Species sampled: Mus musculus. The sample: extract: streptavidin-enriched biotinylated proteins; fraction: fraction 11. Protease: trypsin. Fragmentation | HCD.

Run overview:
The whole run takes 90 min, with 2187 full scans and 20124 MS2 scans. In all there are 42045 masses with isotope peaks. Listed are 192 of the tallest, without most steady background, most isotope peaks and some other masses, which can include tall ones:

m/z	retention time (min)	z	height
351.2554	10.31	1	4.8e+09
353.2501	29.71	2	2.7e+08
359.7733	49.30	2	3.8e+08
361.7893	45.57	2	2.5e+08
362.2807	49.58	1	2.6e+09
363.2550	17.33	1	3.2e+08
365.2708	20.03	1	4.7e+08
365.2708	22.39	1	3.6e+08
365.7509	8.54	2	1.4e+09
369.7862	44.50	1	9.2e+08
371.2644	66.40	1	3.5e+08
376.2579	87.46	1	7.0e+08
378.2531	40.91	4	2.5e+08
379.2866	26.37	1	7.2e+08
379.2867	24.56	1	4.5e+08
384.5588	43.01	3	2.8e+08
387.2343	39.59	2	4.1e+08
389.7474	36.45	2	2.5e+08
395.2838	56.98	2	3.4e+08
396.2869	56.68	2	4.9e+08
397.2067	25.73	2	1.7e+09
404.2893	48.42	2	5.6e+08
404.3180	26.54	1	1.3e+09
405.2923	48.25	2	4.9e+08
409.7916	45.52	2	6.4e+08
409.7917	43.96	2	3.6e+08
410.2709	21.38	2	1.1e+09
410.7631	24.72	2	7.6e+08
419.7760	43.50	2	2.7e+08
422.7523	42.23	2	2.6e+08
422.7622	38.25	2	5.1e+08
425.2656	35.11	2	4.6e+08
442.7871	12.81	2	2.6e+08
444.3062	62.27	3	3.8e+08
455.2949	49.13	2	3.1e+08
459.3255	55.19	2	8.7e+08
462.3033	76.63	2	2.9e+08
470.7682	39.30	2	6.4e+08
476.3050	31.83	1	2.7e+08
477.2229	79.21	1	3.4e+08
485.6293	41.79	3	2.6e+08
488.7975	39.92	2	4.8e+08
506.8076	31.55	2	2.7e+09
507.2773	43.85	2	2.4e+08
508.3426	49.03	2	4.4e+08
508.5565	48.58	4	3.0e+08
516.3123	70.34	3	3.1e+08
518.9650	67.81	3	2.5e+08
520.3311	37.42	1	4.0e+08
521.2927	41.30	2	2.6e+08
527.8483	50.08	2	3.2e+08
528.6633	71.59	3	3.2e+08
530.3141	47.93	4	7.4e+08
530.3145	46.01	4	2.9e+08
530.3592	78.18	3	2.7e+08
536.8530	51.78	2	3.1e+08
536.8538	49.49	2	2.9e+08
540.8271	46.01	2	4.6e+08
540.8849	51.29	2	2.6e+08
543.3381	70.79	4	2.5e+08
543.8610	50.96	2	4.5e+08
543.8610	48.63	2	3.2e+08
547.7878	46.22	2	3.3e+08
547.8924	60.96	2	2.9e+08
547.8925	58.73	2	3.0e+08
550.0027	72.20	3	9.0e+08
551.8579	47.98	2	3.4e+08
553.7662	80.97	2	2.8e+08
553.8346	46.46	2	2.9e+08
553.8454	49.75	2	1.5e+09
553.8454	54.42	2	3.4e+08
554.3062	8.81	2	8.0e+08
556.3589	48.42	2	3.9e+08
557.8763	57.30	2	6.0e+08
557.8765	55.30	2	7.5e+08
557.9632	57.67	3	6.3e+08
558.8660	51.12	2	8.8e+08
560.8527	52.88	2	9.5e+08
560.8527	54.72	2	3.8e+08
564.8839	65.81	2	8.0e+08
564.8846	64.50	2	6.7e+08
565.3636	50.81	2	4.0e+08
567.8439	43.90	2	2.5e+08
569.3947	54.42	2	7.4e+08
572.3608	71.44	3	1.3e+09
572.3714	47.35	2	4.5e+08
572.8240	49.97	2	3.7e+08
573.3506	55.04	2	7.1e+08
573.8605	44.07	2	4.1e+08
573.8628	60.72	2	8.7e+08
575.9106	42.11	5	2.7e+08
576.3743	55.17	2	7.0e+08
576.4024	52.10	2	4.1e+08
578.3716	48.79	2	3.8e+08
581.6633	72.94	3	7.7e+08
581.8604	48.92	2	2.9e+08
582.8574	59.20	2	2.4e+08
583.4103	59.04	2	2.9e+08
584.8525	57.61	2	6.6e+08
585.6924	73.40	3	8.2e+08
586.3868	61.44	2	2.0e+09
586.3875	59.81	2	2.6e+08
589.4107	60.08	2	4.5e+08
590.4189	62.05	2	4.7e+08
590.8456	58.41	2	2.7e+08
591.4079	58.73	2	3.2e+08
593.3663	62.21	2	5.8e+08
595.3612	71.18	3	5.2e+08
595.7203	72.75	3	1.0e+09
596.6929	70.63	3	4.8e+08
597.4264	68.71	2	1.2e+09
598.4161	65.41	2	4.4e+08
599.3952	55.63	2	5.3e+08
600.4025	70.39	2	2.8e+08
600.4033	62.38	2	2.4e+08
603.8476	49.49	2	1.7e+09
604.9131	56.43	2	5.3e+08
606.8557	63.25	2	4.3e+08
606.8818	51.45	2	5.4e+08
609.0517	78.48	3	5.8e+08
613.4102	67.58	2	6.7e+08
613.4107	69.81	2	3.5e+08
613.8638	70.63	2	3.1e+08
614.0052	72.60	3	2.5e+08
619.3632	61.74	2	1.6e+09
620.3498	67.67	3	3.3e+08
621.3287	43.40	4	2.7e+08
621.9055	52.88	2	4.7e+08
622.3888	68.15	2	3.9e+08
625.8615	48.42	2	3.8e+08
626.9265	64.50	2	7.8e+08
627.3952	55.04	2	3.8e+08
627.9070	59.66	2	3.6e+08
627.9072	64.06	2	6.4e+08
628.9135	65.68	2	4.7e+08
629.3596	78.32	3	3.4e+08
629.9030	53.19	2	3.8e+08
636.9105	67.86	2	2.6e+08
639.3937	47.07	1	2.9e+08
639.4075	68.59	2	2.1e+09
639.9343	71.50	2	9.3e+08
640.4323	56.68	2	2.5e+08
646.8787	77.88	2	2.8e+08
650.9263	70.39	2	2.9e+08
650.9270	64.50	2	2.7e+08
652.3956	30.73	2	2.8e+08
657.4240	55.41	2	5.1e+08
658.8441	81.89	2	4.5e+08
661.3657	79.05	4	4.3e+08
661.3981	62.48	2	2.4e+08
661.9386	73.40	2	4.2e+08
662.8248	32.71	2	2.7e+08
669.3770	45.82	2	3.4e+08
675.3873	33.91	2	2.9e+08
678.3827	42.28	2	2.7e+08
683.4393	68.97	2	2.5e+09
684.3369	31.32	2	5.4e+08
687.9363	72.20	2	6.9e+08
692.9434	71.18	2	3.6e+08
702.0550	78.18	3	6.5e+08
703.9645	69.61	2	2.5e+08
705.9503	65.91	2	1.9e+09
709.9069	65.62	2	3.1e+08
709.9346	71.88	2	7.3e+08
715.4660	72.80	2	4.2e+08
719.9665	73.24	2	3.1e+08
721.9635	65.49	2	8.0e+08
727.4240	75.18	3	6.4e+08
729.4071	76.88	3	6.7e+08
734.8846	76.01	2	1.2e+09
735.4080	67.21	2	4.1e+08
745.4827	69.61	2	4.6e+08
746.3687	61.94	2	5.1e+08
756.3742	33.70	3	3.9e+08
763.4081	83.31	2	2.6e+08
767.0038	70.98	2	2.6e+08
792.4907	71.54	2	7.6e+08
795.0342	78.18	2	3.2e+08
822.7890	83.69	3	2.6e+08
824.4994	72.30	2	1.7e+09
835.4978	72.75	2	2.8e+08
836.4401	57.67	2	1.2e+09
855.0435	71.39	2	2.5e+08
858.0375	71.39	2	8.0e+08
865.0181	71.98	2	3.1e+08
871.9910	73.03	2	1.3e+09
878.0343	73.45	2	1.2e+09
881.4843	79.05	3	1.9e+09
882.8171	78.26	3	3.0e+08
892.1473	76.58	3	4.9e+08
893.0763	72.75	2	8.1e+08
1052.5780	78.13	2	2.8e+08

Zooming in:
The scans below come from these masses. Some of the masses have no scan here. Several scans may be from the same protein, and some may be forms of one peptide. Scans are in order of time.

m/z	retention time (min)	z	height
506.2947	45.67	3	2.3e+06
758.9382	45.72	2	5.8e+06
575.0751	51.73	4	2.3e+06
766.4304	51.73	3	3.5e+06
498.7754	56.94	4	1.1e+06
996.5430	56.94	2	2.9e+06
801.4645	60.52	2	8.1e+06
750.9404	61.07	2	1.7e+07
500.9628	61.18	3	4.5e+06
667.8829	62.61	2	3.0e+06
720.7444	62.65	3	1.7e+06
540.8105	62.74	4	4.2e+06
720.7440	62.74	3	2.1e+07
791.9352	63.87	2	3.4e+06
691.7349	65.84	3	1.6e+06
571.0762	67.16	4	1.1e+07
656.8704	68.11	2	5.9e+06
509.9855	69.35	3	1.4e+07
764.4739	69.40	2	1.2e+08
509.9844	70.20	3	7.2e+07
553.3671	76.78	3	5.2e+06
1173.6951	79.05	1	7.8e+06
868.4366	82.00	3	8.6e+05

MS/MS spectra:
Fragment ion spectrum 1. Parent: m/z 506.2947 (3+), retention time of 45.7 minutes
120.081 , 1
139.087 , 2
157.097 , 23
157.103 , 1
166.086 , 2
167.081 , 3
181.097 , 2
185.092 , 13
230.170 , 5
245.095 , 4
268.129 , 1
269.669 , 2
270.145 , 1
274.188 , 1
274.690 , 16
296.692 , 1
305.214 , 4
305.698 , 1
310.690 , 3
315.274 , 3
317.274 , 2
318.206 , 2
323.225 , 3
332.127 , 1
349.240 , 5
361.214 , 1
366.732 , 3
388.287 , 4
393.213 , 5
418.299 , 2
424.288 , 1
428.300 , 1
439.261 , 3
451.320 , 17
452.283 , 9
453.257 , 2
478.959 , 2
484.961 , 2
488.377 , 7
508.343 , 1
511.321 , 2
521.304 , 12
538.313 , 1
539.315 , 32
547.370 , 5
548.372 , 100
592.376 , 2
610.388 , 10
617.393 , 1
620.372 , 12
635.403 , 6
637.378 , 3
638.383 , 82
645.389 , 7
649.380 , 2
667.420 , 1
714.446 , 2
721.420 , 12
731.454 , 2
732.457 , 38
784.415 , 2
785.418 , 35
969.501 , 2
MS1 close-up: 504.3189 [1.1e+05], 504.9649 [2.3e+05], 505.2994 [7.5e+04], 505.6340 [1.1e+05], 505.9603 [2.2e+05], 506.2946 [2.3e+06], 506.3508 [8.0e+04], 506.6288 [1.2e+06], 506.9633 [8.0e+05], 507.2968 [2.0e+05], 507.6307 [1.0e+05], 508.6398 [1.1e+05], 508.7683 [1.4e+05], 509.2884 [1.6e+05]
Matches: {"[+304.2071]-FSVM[+15.9949]PSPK[+304.2071]": "99%"}
Source protein: Tubulin beta-2A chain (Tubb2a, Q7TMM9) (or a close relative)
Ions assigned:
mz,ion
120.08,F immonium
157.10,int(PS-CO)
167.08,int(PS-H2O)
185.09,int(PS)
245.10,int(M[+15.9949]P)
274.69,y2++
305.21,cleaved tag
318.21,y3++
332.13,int(M[+15.9949]PS)
366.73,y4++
424.29,a1
451.32,y1
452.28,b1
484.96,prec-CH4SO+++
511.32,a2
521.30,b2-H2O
539.32,b2
548.37,y2
610.39,a3
617.39,y3-H2O
620.37,b3-H2O
635.40,y3
638.38,b3
714.45,y4-H2O
721.42,b4-CH4SO
732.46,y4
785.42,b4
969.50,b6

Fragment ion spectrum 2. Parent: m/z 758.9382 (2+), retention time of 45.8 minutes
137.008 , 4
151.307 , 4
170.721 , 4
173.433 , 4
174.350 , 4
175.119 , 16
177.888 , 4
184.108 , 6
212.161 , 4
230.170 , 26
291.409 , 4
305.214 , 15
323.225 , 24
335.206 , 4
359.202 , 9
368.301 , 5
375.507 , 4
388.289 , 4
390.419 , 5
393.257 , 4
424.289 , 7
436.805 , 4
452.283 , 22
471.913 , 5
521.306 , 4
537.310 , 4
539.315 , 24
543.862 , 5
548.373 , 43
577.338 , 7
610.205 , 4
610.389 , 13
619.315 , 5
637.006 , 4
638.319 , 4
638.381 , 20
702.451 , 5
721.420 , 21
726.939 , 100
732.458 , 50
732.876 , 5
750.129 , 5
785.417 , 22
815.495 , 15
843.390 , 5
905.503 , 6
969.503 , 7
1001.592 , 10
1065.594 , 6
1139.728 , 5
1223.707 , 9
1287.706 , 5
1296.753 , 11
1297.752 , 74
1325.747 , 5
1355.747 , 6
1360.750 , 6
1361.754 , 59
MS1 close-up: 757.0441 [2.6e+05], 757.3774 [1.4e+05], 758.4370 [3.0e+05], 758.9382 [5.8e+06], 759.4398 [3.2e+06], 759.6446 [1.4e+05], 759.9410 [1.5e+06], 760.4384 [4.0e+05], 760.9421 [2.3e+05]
The same neutral mass as scan 1, in a different charge state and at about the same time. Shared peaks include that scan's b1, b2, b3, b4, b6, y2 and y4.
Matches: {"[+304.2071]-FSVM[+15.9949]PSPK[+304.2071]": "98%"}
Source protein: Tubulin beta-2A chain (Tubb2a, Q7TMM9) (or a close relative)
Ions assigned:
mz,ion
305.21,cleaved tag
424.29,a1
452.28,b1
521.31,b2-H2O
539.32,b2
548.37,y2
610.39,a3
638.38,b3
721.42,b4-CH4SO
726.94,prec-CH4SO++
732.46,y4
785.42,b4
815.50,y5-CH4SO
905.50,b6-CH4SO
969.50,b6
1001.59,y7-CH4SO
1065.59,y7

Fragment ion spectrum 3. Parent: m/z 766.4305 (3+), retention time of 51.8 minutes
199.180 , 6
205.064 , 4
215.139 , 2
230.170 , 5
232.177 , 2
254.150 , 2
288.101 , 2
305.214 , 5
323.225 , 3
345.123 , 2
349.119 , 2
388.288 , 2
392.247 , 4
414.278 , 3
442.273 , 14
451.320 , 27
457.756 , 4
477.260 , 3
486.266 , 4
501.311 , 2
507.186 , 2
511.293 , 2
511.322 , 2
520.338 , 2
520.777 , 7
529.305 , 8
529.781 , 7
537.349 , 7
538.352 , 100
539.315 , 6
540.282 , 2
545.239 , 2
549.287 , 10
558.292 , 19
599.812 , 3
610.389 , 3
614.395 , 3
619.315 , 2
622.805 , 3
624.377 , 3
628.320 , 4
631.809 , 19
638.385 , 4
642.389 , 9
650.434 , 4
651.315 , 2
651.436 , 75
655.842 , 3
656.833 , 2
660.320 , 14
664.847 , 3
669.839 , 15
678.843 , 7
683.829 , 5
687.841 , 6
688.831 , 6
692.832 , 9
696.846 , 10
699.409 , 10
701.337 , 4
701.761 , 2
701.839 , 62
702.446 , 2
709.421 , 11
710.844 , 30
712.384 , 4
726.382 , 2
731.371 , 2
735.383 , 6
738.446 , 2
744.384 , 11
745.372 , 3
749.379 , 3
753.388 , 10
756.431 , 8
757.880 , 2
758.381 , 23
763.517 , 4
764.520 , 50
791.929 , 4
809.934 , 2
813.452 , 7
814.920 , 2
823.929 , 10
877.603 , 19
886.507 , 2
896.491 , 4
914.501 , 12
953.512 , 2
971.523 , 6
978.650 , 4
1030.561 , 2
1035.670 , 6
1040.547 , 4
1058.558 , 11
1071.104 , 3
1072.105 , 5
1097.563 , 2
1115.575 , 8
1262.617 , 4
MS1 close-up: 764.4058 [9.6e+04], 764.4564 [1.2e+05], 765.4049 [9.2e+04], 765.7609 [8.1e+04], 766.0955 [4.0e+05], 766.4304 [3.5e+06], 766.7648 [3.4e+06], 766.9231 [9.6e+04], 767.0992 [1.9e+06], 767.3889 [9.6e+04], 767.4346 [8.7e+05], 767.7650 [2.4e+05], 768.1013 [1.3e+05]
Matches: {"[+304.2071]-HSLGGGTGSGM[+15.9949]GTLLISK[+304.2071]": "99%"}
Source protein: Tubulin beta-2A chain (Tubb2a, Q7TMM9) (or a close relative)
Ions assigned:
mz,ion
205.06,int(GM[+15.9949])
215.14,int(TL)
305.21,cleaved tag
349.12,int(GSGM[+15.9949])
414.28,a1
442.27,b1
451.32,y1
457.76,b7++
477.26,b8-H2O++
486.27,b8++
501.31,a2
511.29,b2-H2O
520.34,y2-H2O
520.78,b9-H2O++
529.31,b2
529.78,b9++
538.35,y2
549.29,b10-H2O++
558.29,b10++
614.40,a3
622.81,b11-H2O++
624.38,b3-H2O
631.81,b11++
642.39,b3
651.32,b12-H2O++
651.44,y3
660.32,b12++
699.41,b4
701.84,b13-H2O++
710.84,b13++
756.43,b5
758.38,b14-H2O++
764.52,y4
813.45,b6
814.92,b15-H2O++
823.93,b15++
877.60,y5
886.51,a7
896.49,b7-H2O
914.50,b7
953.51,b8-H2O
971.52,b8
978.65,y6
1030.56,a9
1035.67,y7
1040.55,b9-H2O
1058.56,b9
1097.56,b10-H2O
1115.58,b10
1262.62,b11

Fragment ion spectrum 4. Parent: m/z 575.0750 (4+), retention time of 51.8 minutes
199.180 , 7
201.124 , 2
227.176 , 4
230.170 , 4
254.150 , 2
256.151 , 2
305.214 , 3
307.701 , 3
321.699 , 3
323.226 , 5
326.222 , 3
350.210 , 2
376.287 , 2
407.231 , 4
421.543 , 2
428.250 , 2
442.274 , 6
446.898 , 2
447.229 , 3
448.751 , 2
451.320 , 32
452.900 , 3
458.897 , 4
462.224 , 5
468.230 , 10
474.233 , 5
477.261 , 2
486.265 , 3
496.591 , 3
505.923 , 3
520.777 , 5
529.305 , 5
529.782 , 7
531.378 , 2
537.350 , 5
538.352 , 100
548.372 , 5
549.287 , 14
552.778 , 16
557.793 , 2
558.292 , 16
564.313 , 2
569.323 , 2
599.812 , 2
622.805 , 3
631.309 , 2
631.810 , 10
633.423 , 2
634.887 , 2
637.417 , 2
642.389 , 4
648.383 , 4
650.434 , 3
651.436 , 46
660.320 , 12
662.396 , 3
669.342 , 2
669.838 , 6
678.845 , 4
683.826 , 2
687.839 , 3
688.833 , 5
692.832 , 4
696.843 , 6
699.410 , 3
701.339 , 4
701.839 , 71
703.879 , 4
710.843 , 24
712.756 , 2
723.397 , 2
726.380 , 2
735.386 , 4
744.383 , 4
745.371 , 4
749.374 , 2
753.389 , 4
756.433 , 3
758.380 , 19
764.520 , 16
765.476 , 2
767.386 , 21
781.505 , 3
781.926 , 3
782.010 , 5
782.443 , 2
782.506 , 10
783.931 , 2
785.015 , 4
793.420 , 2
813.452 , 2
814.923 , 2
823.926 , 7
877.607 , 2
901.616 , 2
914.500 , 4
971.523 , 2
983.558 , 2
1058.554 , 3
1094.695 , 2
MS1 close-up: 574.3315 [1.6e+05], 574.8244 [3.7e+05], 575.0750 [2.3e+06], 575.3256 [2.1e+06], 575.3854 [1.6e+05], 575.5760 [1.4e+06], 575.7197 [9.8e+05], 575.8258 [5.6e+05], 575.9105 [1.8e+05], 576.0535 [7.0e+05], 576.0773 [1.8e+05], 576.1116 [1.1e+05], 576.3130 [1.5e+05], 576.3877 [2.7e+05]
The same neutral mass as scan 3, at another charge and at about the same time. Recurring here: that scan's b12++, b13++, b15++, y1, y2, y3, y4 and y5.
Matches: {"[+304.2071]-HSLGGGTGSGM[+15.9949]GTLLISK[+304.2071]": "99%"}
Source protein: Tubulin beta-2A chain (Tubb2a, Q7TMM9) (or a close relative)
Ions assigned:
mz,ion
199.18,int(LL-CO)
201.12,int(SL)
227.18,int(LL)
256.15,b2-H2O++
305.21,cleaved tag
321.70,b3++
326.22,y3++
350.21,b4++
407.23,b6++
442.27,b1
448.75,b7-H2O++
451.32,y1
477.26,b8-H2O++
486.27,b8++
520.78,b9-H2O++
529.31,b2
529.78,b9++
538.35,y2
549.29,b10-H2O++
558.29,b10++
622.81,b11-H2O++
631.81,b11++
633.42,y3-H2O
642.39,b3
651.44,y3
660.32,b12++
699.41,b4
701.84,b13-H2O++
710.84,b13++
756.43,b5
758.38,b14-H2O++
764.52,y4
767.39,b14++
813.45,b6
814.92,b15-H2O++
823.93,b15++
877.61,y5
914.50,b7
971.52,b8
1058.55,b9

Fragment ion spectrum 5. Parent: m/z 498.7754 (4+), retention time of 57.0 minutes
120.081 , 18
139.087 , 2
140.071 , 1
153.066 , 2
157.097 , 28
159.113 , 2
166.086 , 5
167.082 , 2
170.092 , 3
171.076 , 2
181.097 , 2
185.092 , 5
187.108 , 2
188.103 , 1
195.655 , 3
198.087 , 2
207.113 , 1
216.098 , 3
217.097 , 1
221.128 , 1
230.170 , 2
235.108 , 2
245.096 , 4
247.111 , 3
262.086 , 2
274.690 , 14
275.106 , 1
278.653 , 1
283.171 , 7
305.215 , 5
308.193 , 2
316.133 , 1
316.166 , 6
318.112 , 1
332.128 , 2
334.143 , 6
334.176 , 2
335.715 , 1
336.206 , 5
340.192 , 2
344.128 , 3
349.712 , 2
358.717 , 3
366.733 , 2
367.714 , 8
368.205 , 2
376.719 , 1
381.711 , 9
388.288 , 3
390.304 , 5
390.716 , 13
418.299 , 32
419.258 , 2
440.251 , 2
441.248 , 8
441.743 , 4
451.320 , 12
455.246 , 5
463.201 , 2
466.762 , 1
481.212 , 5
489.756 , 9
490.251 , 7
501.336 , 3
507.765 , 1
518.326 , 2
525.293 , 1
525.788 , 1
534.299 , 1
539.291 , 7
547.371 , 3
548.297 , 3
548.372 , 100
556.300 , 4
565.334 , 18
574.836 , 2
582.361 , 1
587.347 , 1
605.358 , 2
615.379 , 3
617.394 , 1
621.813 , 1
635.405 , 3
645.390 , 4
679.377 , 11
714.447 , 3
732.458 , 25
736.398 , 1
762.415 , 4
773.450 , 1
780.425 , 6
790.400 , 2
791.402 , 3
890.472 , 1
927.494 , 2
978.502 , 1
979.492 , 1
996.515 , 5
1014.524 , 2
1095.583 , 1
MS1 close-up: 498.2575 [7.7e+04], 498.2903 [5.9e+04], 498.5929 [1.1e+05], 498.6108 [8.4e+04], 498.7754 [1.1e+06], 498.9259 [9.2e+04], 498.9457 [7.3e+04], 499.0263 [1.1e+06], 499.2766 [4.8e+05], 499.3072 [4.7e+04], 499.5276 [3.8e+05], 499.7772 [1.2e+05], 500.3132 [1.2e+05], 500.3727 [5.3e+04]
Relative to scan 1, this peptide measures about 475.21 Da heavier. Shared peaks include scan 1's y1, y2, y2++, y3, y4 and y4++. Shifted by that mass: scan 1's b1 to 927.49 (b5 here), b2 to 1014.52 (b6 here).
Matches: {"[+304.2071]-IM[+15.9949]NTFSVM[+15.9949]PSPK[+304.2071]": "99%"}
Source protein: Tubulin beta-2A chain (Tubb2a, Q7TMM9) (or a close relative)
Ions assigned:
mz,ion
120.08,F immonium
157.10,int(PS-CO)
159.11,int(SV-CO)
167.08,int(PS-H2O)
185.09,int(PS)
187.11,int(SV)
188.10,int(NT-CO)
198.09,int(NT-H2O)
207.11,int(FS-CO)
216.10,int(NT)
217.10,int(FS-H2O)
235.11,int(FS)
245.10,int(M[+15.9949]P)
247.11,int(VM[+15.9949])
262.09,int(M[+15.9949]N)
274.69,y2++
305.22,cleaved tag
316.13,int(SVM[+15.9949]-H2O)
316.17,int(FSV-H2O)
332.13,int(M[+15.9949]PS)
334.14,int(SVM[+15.9949])
334.18,int(FSV)
366.73,y4++
390.30,a1
418.30,b1
440.25,y5++
451.32,y1
481.21,int(FSVM[+15.9949])
501.34,b2-CH4SO
548.37,y2
565.33,b2
615.38,b3-CH4SO
617.39,y3-H2O
635.41,y3
679.38,b3
714.45,y4-H2O
732.46,y4
762.42,b4-H2O
780.43,b4
927.49,b5
996.52,b6-H2O
1014.52,b6
1095.58,b7-H2O

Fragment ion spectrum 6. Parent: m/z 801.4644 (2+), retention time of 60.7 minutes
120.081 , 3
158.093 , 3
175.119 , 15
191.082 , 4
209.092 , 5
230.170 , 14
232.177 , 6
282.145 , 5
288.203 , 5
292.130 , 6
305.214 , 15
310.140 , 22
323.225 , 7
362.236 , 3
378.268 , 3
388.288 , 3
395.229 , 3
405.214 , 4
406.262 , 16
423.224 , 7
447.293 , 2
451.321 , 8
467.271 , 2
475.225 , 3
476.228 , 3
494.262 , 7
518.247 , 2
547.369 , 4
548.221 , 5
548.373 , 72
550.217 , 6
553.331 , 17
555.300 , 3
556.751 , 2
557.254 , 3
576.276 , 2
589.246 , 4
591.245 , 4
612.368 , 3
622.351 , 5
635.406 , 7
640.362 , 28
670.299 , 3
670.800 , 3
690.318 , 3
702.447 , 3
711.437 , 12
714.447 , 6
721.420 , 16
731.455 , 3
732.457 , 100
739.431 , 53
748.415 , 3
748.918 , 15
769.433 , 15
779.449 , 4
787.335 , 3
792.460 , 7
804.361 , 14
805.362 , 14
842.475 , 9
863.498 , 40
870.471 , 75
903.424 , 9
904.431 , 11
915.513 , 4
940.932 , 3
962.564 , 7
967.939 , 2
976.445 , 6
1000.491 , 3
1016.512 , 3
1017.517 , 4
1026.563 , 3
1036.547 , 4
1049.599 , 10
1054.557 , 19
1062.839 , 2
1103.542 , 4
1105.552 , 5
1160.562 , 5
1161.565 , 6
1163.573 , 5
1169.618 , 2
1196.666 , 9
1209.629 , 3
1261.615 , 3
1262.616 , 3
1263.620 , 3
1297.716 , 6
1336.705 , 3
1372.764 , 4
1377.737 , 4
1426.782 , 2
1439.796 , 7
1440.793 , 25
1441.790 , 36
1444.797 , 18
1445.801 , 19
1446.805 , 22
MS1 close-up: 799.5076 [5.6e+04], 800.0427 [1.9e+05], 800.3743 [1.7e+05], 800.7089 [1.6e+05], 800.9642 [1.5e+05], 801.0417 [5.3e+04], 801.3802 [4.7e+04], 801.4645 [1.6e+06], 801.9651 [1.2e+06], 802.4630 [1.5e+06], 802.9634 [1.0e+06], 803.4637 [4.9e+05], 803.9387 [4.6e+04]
Against scan 1, this peptide measures about 85.05 Da heavier. The peaks in common include that scan's y1, y2, y3 and y4. Moved by the same mass: scan 1's b4 to 870.47 (b5 here), b6 to 1054.56 (b7 here).
Matches: {"[+304.2071]-TFSVMPSPK[+304.2071]": "99%"}
Source protein: Tubulin beta-2A chain (Tubb2a, Q7TMM9) (or a close relative)
Ions assigned:
mz,ion
120.08,F immonium
282.15,int(PSP)
305.21,cleaved tag
378.27,a1
406.26,b1
451.32,y1
548.37,y2
553.33,b2
612.37,a3
622.35,b3-H2O
635.41,y3
640.36,b3
711.44,a4
714.45,y4-H2O
721.42,b4-H2O
732.46,y4
739.43,b4
792.46,prec-H2O++
842.48,a5
863.50,y5
870.47,b5
962.56,y6
1026.56,a7
1036.55,b7-H2O
1049.60,y7
1054.56,b7
1196.67,y8

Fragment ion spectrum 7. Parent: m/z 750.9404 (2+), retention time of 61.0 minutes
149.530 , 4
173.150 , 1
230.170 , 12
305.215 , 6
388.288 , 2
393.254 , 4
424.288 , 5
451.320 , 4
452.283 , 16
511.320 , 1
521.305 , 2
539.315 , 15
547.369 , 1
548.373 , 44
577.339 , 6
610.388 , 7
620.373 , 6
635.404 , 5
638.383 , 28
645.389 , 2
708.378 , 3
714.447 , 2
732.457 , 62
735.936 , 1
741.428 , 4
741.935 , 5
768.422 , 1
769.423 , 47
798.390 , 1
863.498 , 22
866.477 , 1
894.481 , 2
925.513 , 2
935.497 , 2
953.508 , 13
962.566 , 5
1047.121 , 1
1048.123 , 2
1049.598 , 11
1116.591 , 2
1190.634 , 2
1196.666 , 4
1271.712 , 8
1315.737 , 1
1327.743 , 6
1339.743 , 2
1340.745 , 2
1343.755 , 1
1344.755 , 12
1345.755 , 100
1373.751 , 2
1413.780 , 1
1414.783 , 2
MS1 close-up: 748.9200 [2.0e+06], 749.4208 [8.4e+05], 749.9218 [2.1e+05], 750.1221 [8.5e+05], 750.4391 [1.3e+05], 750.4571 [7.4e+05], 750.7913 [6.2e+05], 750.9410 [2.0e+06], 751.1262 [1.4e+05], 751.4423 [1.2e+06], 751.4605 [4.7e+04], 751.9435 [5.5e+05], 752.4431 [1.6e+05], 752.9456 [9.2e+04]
Compared with scan 2, the neutral mass is about 16.00 Da lighter. Recurring here: that scan's b1, b2, b3, y2 and y4. Shifted by that mass: scan 2's b4 to 769.42, b6 to 953.51, y7 to 1049.60.
Matches: {"[+304.2071]-FSVMPSPK[+304.2071]": "99%"}
Source protein: Tubulin beta-2A chain (Tubb2a, Q7TMM9) (or a close relative)
Ions assigned:
mz,ion
305.22,cleaved tag
424.29,a1
451.32,y1
452.28,b1
511.32,a2
521.31,b2-H2O
539.32,b2
548.37,y2
610.39,a3
620.37,b3-H2O
635.40,y3
638.38,b3
714.45,y4-H2O
732.46,y4
741.43,a4
741.94,prec-H2O++
769.42,b4
863.50,y5
866.48,b5
925.51,a6
935.50,b6-H2O
953.51,b6
962.57,y6
1049.60,y7

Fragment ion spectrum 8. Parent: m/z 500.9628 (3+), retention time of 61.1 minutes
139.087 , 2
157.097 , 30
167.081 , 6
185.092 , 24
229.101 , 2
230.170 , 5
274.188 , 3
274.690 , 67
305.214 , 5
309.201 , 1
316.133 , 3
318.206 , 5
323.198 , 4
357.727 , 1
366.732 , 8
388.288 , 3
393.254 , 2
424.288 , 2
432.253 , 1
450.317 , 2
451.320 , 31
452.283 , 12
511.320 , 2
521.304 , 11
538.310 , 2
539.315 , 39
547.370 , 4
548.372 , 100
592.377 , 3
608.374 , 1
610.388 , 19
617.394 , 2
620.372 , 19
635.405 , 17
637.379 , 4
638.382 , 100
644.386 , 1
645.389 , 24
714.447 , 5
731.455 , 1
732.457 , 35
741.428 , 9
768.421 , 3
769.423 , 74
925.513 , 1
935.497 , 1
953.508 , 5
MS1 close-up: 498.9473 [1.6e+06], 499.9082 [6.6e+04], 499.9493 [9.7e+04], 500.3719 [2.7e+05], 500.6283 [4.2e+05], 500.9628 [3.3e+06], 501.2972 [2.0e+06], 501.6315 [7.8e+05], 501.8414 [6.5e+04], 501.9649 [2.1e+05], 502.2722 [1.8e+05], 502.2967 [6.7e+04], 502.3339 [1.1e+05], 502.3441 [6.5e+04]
Same neutral mass as scan 7, in a different charge state and at about the same time. The peaks in common include scan 7's b2, b3, b4, b6, y1, y2, y3 and y4.
Matches: {"[+304.2071]-FSVMPSPK[+304.2071]": "99%"}
Source protein: Tubulin beta-2A chain (Tubb2a, Q7TMM9) (or a close relative)
Ions assigned:
mz,ion
157.10,int(PS-CO)
167.08,int(PS-H2O)
185.09,int(PS)
229.10,int(MP)
274.69,y2++
305.21,cleaved tag
309.20,y3-H2O++
316.13,int(MPS)
318.21,y3++
357.73,y4-H2O++
366.73,y4++
424.29,a1
432.25,y5++
451.32,y1
452.28,b1
511.32,a2
521.30,b2-H2O
539.32,b2
548.37,y2
610.39,a3
617.39,y3-H2O
620.37,b3-H2O
635.41,y3
638.38,b3
714.45,y4-H2O
732.46,y4
741.43,a4
769.42,b4
925.51,a6
935.50,b6-H2O
953.51,b6

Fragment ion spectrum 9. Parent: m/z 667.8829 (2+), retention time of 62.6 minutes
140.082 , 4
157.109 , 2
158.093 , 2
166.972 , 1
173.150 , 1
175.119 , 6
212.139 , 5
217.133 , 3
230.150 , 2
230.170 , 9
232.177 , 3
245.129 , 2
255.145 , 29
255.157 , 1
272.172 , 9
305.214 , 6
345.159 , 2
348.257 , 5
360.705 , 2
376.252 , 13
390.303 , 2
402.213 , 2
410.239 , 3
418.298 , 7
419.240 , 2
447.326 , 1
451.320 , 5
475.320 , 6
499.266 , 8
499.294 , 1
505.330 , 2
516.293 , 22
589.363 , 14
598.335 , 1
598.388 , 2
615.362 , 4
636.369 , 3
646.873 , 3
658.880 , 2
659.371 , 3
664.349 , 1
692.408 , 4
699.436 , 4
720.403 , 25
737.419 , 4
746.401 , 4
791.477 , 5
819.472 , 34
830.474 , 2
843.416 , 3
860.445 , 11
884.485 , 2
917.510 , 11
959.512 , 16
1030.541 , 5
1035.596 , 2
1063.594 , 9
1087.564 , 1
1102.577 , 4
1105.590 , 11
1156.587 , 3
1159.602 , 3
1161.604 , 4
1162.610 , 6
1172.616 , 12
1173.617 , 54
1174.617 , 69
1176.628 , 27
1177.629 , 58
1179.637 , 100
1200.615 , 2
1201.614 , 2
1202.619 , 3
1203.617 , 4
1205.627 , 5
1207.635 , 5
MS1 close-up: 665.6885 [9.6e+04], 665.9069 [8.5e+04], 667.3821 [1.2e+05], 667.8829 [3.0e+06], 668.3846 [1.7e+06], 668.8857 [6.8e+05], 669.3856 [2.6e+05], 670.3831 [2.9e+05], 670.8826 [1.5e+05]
Matches: {"[+304.2071]-AVNMVPFPR": "99%"}
Source protein: Tubulin beta-2A chain (Tubb2a, Q7TMM9) (or a close relative)
Ions assigned:
mz,ion
157.11,y1-H2O
158.09,y1-NH3
175.12,y1
255.15,y2-NH3
272.17,y2
305.21,cleaved tag
345.16,int(VNM)
348.26,a1
376.25,b1
402.21,y3-NH3
419.24,y3
447.33,a2
475.32,b2
499.27,y4-NH3
516.29,y4
589.36,b3
598.34,y5-NH3
615.36,y5
658.88,prec-H2O++
659.37,prec-NH3++
692.41,a4
720.40,b4
746.40,y6
791.48,a5
819.47,b5
843.42,y7-NH3
860.45,y7
959.51,y8
1035.60,a7
1063.59,b7

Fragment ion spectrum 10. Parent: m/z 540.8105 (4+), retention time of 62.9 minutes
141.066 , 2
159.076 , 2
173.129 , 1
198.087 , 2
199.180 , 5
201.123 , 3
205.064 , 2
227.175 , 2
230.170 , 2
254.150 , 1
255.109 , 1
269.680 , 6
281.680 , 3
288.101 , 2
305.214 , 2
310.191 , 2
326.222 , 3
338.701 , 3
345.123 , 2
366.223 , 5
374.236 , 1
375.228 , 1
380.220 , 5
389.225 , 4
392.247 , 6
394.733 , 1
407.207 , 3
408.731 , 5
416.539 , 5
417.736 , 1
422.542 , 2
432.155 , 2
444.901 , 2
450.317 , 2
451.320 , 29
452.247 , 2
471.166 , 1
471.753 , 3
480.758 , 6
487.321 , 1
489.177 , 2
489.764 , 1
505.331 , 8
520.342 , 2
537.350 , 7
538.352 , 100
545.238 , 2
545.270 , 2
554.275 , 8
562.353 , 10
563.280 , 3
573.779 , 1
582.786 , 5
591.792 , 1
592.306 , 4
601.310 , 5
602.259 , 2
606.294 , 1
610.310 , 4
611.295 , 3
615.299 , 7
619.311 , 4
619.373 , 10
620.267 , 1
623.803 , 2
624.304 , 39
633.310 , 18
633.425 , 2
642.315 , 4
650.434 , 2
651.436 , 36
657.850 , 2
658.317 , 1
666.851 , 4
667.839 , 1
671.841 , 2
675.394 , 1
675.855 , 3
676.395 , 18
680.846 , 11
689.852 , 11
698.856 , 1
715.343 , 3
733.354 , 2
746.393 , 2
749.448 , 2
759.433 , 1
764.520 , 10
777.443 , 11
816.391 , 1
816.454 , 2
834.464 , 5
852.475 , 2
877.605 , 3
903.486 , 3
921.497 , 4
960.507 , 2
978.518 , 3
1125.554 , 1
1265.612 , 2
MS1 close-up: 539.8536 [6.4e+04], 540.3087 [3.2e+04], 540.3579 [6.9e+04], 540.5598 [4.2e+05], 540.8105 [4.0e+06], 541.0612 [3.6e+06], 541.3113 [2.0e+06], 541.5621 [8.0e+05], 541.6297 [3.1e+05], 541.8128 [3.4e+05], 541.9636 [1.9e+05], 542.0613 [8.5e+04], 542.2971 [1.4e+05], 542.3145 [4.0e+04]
Compared with scan 3, the neutral mass is about 137.06 Da lighter. Shared peaks include that scan's y1, y2, y3, y4 and y5. Shifted by that mass: scan 3's b2 to 392.25 (b1 here), b3 to 505.33 (b2 here), b4 to 562.35 (b3 here), b5 to 619.37 (b4 here), b6 to 676.40 (b5 here).
Matches: {"[+304.2071]-SLGGGTGSGM[+15.9949]GTLLISK[+304.2071]": "99%"}
Source protein: Tubulin beta-2A chain (Tubb2a, Q7TMM9) (or a close relative)
Ions assigned:
mz,ion
141.07,int(GT-H2O)
159.08,int(GT)
173.13,int(IS-CO)
199.18,int(LL-CO)
201.12,int(IS)
205.06,int(GM[+15.9949])
227.18,int(LL)
269.68,y2++
305.21,cleaved tag
326.22,y3++
392.25,b1
451.32,y1
487.32,b2-H2O
505.33,b2
520.34,y2-H2O
538.35,y2
562.35,b3
619.37,b4
633.43,y3-H2O
651.44,y3
676.40,b5
749.45,a6
759.43,b6-H2O
764.52,y4
777.44,b6
816.45,b7-H2O
834.46,b7
877.61,y5
903.49,b8-H2O
921.50,b8
960.51,b9-H2O
978.52,b9
1125.55,b10
1265.61,b12-H2O

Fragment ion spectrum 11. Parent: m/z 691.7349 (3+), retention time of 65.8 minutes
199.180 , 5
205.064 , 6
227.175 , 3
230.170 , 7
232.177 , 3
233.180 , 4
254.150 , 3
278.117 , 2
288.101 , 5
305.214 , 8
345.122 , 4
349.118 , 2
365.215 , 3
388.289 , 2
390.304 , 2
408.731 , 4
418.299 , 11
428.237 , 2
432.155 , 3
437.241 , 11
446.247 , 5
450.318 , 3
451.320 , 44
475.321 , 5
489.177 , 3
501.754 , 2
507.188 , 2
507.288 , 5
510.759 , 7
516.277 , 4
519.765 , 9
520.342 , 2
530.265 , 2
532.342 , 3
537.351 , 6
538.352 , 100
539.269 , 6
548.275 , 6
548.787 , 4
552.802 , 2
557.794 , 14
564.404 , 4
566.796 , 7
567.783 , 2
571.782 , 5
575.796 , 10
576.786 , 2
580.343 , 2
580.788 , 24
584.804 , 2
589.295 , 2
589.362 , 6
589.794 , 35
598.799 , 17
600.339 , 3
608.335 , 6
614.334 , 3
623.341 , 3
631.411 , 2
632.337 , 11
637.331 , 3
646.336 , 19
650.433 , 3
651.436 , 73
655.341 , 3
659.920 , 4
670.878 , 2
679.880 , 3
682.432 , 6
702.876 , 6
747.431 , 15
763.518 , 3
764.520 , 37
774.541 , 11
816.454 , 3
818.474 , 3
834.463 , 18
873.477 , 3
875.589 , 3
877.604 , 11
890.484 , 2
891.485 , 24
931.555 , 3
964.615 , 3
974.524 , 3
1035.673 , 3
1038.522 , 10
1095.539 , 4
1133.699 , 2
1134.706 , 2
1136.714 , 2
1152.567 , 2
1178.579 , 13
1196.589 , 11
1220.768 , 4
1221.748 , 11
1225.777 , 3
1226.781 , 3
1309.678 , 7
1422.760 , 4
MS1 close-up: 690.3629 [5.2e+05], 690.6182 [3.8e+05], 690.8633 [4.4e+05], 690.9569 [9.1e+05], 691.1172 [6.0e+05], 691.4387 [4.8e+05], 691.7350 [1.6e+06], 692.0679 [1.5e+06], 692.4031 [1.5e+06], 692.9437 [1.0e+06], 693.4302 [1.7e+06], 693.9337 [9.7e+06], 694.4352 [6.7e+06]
Relative to scan 10, this peptide measures about 87.03 Da lighter. Shared peaks include that scan's y1, y2, y3, y4 and y5. Moved by the same mass: scan 10's b2 to 418.30 (b1 here), b3 to 475.32 (b2 here), b4 to 532.34 (b3 here), b5 to 589.36 (b4 here), b7 to 747.43 (b6 here).
Matches: {"[+304.2071]-LGGGTGSGM[+15.9949]GTLLISK[+304.2071]": "99%"}
Source protein: Tubulin beta-2A chain (Tubb2a, Q7TMM9) (or a close relative)
Ions assigned:
mz,ion
199.18,int(LL-CO)
205.06,int(GM[+15.9949])
227.18,int(LL)
305.21,cleaved tag
349.12,int(GSGM[+15.9949])
390.30,a1
418.30,b1
451.32,y1
475.32,b2
520.34,y2-H2O
532.34,b3
538.35,y2
589.36,b4
651.44,y3
747.43,b6
764.52,y4
816.45,b7-H2O
834.46,b7
873.48,b8-H2O
877.60,y5
891.49,b8
974.52,b9-CH4SO
1035.67,y7
1038.52,b9
1095.54,b10
1178.58,b11-H2O
1196.59,b11
1309.68,b12
1422.76,b13

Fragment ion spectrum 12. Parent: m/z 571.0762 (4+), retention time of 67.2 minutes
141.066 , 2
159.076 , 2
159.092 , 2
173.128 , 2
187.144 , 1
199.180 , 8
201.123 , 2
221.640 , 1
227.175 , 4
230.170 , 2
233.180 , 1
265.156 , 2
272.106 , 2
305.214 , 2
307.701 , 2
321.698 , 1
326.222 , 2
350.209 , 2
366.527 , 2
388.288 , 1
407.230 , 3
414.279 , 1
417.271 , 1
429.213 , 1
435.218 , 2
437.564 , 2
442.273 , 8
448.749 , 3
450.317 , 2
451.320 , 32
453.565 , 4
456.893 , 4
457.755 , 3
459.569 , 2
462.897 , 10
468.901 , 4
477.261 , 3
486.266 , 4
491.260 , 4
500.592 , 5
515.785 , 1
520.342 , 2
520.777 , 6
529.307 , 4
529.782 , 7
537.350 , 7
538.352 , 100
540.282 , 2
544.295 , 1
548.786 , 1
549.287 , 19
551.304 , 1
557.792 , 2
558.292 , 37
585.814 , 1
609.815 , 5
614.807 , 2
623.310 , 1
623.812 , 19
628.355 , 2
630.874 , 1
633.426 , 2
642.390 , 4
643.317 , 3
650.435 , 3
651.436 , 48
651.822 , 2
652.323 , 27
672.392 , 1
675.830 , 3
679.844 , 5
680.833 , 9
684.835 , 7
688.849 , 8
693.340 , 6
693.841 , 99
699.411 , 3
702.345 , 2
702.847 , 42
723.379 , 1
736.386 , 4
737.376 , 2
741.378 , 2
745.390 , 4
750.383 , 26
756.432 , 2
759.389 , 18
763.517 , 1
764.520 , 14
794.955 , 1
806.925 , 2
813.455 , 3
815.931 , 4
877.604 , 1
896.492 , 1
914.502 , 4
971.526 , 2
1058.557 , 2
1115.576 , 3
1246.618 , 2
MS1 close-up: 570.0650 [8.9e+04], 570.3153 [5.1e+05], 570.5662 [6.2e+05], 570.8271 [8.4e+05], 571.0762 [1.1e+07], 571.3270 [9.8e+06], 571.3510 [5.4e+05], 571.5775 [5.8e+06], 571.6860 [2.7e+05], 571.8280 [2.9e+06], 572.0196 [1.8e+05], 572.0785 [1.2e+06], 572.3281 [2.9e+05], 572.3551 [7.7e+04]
Relative to scan 3, this peptide measures about 15.99 Da lighter. Recurring here: that scan's b9++, b10, b10++, y1, y2, y3, y4 and y5. Shifted by that mass, divided by the ion's charge: scan 3's b11 to 1246.62, b11++ to 623.81, b12++ to 652.32, b13++ to 702.85, b15++ to 815.93.
Matches: {"[+304.2071]-HSLGGGTGSGMGTLLISK[+304.2071]": "99%"}
Source protein: Tubulin beta-2A chain (Tubb2a, Q7TMM9) (or a close relative)
Ions assigned:
mz,ion
141.07,int(GT-H2O)
159.08,int(GT)
173.13,int(SL-CO)
199.18,int(LL-CO)
201.12,int(SL)
221.64,b1++
227.18,int(LL)
265.16,b2++
305.21,cleaved tag
321.70,b3++
326.22,y3++
350.21,b4++
407.23,b6++
414.28,a1
442.27,b1
448.75,b7-H2O++
451.32,y1
457.76,b7++
477.26,b8-H2O++
486.27,b8++
520.34,y2-H2O
520.78,b9-H2O++
529.31,b2
529.78,b9++
538.35,y2
549.29,b10-H2O++
558.29,b10++
614.81,b11-H2O++
623.81,b11++
633.43,y3-H2O
642.39,b3
643.32,b12-H2O++
651.44,y3
652.32,b12++
693.84,b13-H2O++
699.41,b4
702.85,b13++
750.38,b14-H2O++
756.43,b5
759.39,b14++
764.52,y4
806.93,b15-H2O++
813.46,b6
815.93,b15++
877.60,y5
896.49,b7-H2O
914.50,b7
971.53,b8
1058.56,b9
1115.58,b10
1246.62,b11

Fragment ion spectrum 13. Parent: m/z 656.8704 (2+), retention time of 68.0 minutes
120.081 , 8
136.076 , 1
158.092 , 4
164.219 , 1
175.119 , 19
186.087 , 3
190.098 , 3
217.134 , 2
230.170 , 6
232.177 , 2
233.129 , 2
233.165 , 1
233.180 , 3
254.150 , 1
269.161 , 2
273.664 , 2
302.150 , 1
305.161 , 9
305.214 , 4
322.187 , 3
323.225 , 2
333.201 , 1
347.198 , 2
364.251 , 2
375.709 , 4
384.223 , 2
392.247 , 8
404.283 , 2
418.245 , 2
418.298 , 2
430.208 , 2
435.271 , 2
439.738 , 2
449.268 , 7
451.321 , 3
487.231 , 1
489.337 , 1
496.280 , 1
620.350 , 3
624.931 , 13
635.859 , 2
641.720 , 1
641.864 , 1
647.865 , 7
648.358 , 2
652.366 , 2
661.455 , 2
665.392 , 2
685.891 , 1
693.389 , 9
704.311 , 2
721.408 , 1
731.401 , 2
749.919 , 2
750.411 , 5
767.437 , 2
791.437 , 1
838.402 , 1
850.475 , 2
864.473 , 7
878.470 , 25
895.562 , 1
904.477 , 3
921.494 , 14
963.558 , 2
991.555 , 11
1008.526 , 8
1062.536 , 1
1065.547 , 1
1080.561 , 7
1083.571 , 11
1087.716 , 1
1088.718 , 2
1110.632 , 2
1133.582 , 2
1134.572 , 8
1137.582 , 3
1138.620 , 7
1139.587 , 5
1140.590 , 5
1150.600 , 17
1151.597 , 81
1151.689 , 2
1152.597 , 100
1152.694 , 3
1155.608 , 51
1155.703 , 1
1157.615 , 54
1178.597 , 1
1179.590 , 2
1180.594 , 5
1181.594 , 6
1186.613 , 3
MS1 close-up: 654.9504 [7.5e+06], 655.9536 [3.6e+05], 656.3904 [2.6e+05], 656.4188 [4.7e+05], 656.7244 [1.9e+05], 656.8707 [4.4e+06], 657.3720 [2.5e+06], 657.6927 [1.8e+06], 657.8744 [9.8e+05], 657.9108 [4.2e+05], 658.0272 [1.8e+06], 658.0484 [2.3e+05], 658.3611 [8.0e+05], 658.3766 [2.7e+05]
Matches: {"[+304.2071]-SGPFGQIFR": "50%", "[+304.2071]-SGPFGQLFR": "50%"}
The I/L forms fit the peaks equally well.
Source protein: Tubulin beta-2A chain (Tubb2a, Q7TMM9) (or a close relative)
Ions assigned (first sequence):
mz,ion
120.08,F immonium
158.09,y1-NH3
175.12,y1
302.15,int(GPF)
305.16,y2-NH3
305.21,cleaved tag
322.19,y2
364.25,a1
392.25,b1
418.25,y3-NH3
430.21,int(PFGQ)
435.27,y3
449.27,b2
620.35,y5
647.87,prec-H2O++
648.36,prec-NH3++
665.39,a4
693.39,b4
750.41,b5
850.48,a6
864.47,y7
878.47,b6
921.49,y8
963.56,a7
991.56,b7
1110.63,a8
1138.62,b8

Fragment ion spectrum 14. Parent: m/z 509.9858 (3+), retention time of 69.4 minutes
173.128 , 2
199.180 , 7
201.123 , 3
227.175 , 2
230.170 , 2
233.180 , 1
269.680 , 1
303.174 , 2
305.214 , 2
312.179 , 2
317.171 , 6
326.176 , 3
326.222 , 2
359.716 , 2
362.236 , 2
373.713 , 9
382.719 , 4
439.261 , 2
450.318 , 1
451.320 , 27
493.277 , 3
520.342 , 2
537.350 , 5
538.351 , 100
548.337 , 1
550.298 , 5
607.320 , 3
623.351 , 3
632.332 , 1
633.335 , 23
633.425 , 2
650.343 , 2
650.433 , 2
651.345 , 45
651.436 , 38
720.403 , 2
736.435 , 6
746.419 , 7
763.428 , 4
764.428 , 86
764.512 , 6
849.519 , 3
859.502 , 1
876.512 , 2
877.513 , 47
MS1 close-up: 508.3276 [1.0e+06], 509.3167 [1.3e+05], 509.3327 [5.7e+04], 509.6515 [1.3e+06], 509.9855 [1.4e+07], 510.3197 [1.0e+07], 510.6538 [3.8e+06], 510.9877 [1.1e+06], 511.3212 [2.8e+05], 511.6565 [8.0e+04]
Relative to scan 12, the neutral mass is about 753.34 Da lighter. Shared peaks include scan 12's y1, y2, y3 and y3++. Shifted by that mass: that scan's b10 to 362.24 (b1 here), b11 to 493.28 (b2 here).
Matches: {"[+304.2071]-GMGTLLISK[+304.2071]": "99%"}
Source protein: Tubulin beta-2A chain (Tubb2a, Q7TMM9) (or a close relative)
Ions assigned:
mz,ion
173.13,int(IS-CO)
199.18,int(LL-CO)
201.12,int(IS)
227.18,int(LL)
269.68,y2++
305.21,cleaved tag
326.22,y3++
362.24,b1
451.32,y1
493.28,b2
520.34,y2-H2O
538.35,y2
550.30,b3
623.35,a4
633.34,b4-H2O
633.43,y3-H2O
651.35,b4
651.44,y3
736.44,a5
746.42,b5-H2O
764.43,b5
849.52,a6
859.50,b6-H2O
877.51,b6

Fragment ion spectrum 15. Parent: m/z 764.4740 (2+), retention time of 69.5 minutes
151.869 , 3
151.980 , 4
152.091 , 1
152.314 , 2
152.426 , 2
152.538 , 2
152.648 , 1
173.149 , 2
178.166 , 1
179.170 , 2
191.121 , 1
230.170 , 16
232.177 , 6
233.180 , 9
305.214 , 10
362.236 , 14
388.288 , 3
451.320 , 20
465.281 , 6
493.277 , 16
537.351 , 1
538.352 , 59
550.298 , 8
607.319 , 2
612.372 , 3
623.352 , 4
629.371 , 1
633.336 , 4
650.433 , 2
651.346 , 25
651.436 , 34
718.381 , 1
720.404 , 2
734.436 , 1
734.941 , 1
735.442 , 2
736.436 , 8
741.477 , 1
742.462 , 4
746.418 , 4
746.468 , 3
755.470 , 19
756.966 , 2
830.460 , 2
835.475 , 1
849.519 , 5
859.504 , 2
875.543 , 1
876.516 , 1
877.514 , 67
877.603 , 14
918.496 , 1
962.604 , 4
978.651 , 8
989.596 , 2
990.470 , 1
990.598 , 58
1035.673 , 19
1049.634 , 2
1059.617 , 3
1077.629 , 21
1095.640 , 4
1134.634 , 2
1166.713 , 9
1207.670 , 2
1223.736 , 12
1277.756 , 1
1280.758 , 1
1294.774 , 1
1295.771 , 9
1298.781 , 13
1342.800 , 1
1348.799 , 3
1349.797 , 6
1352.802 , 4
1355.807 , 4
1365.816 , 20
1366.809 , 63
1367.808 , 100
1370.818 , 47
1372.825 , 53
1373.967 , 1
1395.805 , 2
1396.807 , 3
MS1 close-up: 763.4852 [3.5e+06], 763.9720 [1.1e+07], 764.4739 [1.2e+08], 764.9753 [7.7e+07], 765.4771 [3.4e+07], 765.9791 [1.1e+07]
The same neutral mass as scan 14, at another charge and at about the same time. The peaks in common include scan 14's b1, b2, b3, b4, b6, y1, y2 and y3.
Matches: {"[+304.2071]-GMGTLLISK[+304.2071]": "99%"}
Source protein: Tubulin beta-2A chain (Tubb2a, Q7TMM9) (or a close relative)
Ions assigned:
mz,ion
305.21,cleaved tag
362.24,b1
451.32,y1
465.28,a2
493.28,b2
538.35,y2
550.30,b3
623.35,a4
633.34,b4-H2O
651.35,b4
651.44,y3
746.42,b5-H2O
755.47,prec-H2O++
849.52,a6
859.50,b6-H2O
877.51,b6
877.60,y5
962.60,a7
978.65,y6
990.60,b7
1035.67,y7
1049.63,a8
1059.62,b8-H2O
1077.63,b8
1166.71,y8

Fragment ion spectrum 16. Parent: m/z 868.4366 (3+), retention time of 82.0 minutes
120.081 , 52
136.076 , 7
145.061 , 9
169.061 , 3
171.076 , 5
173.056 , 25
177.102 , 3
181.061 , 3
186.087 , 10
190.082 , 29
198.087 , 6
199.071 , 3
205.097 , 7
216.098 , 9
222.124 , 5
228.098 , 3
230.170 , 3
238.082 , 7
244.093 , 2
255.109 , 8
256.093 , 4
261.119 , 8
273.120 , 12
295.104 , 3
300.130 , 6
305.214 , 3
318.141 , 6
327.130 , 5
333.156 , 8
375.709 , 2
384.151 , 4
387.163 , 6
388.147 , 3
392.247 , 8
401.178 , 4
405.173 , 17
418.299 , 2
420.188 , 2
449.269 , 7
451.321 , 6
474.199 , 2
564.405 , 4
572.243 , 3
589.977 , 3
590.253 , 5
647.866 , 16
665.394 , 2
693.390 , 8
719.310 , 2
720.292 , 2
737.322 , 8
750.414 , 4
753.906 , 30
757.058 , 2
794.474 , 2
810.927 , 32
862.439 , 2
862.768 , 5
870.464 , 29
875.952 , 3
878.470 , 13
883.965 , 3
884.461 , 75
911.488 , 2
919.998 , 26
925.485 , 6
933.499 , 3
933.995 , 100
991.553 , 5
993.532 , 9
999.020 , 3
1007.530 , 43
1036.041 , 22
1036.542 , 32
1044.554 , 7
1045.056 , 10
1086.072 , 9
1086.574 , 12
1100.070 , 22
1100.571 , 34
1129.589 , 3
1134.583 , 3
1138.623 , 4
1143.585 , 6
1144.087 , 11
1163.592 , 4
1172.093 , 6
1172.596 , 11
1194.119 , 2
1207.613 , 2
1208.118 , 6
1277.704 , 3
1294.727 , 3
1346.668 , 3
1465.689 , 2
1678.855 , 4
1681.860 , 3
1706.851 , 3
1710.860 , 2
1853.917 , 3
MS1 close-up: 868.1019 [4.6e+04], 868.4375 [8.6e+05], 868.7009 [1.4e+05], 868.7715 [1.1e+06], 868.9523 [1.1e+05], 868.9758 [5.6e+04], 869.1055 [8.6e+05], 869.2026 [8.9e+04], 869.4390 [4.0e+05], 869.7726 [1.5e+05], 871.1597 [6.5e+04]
Matches: {"[+304.2071]-SGPFGQIFRPDNFVFGQSGAGN": "99%"}
Source protein: Tubulin beta-2A chain (Tubb2a, Q7TMM9) (or a close relative)
Ions assigned:
mz,ion
120.08,F immonium
145.06,int(SG)
173.06,y2-NH3
177.10,int(FG-CO)
186.09,int(GQ)
190.08,y2
198.09,int(QS-H2O)
205.10,int(FG)
216.10,int(QS)
244.09,y3-NH3
255.11,int(GQS-H2O)
261.12,y3
273.12,int(GQS)
300.13,y4-H2O
305.21,cleaved tag
318.14,y4
327.13,int(PDN)
333.16,int(FGQ)
387.16,y5-H2O
388.15,y5-NH3
392.25,b1
405.17,y5
420.19,int(FGQS)
449.27,b2
474.20,int(PDNF)
572.24,y7-H2O
590.25,y7
647.87,b9++
665.39,a4
693.39,b4
719.31,y8-H2O
720.29,y8-NH3
737.32,y8
750.41,b5
753.91,b11++
810.93,b12++
862.44,prec-H2O+++
862.77,prec-NH3+++
875.95,b13-NH3++
878.47,b6
884.46,b13++
925.49,b14-NH3++
934.00,b14++
991.55,b7
999.02,b15-NH3++
1007.53,b15++
1036.04,b16++
1036.54,b16++ M+1
1100.07,b17++
1100.57,b17++ M+1
1134.58,b18-H2O++
1138.62,b8
1143.59,b18++
1144.09,b18++ M+1
1163.59,b19-NH3++
1172.09,b19++
1172.60,b19++ M+1
1207.61,b20++
1208.12,b20++ M+1
1277.70,b9-NH3
1294.73,b9
1465.69,y14

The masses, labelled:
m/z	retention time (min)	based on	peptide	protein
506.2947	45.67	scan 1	[+304.2071]-FSVM[+15.9949]PSPK[+304.2071]	Tubb2a (or a close relative)
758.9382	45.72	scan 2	[+304.2071]-FSVM[+15.9949]PSPK[+304.2071]	Tubb2a (or a close relative)
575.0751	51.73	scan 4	[+304.2071]-HSLGGGTGSGM[+15.9949]GTLLISK[+304.2071]	Tubb2a (or a close relative)
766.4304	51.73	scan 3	[+304.2071]-HSLGGGTGSGM[+15.9949]GTLLISK[+304.2071]	Tubb2a (or a close relative)
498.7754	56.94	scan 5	[+304.2071]-IM[+15.9949]NTFSVM[+15.9949]PSPK[+304.2071]	Tubb2a (or a close relative)
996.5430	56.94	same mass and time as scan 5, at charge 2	[+304.2071]-IM[+15.9949]NTFSVM[+15.9949]PSPK[+304.2071]	Tubb2a (or a close relative)
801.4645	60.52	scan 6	[+304.2071]-TFSVMPSPK[+304.2071]	Tubb2a (or a close relative)
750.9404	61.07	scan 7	[+304.2071]-FSVMPSPK[+304.2071]	Tubb2a (or a close relative)
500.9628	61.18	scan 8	[+304.2071]-FSVMPSPK[+304.2071]	Tubb2a (or a close relative)
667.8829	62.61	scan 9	[+304.2071]-AVNMVPFPR	Tubb2a (or a close relative)
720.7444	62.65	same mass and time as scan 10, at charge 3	[+304.2071]-SLGGGTGSGM[+15.9949]GTLLISK[+304.2071]	Tubb2a (or a close relative)
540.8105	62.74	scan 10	[+304.2071]-SLGGGTGSGM[+15.9949]GTLLISK[+304.2071]	Tubb2a (or a close relative)
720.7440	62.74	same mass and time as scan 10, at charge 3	[+304.2071]-SLGGGTGSGM[+15.9949]GTLLISK[+304.2071]	Tubb2a (or a close relative)
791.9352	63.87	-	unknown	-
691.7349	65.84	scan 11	[+304.2071]-LGGGTGSGM[+15.9949]GTLLISK[+304.2071]	Tubb2a (or a close relative)
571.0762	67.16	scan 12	[+304.2071]-HSLGGGTGSGMGTLLISK[+304.2071]	Tubb2a (or a close relative)
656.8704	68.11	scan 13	[+304.2071]-SGPFGQIFR (I or L uncertain)	Tubb2a (or a close relative)
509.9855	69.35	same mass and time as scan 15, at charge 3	[+304.2071]-GMGTLLISK[+304.2071]	Tubb2a (or a close relative)
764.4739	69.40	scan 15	[+304.2071]-GMGTLLISK[+304.2071]	Tubb2a (or a close relative)
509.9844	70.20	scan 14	[+304.2071]-GMGTLLISK[+304.2071]	Tubb2a (or a close relative)
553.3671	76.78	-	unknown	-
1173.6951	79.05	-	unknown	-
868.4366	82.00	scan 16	[+304.2071]-SGPFGQIFRPDNFVFGQSGAGN	Tubb2a (or a close relative)

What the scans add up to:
- Scans 1, 2, 3, 4, 5, 6, 7, 8, 9, 10, 11, 12, 13, 14, 15 and 16: 10 peptides of Tubulin beta-2A chain (Tubb2a, Q7TMM9). These scans cover residues 78-99, 137-154, 163-174 and 254-262 of its 445 residues. Each could also come from a close relative.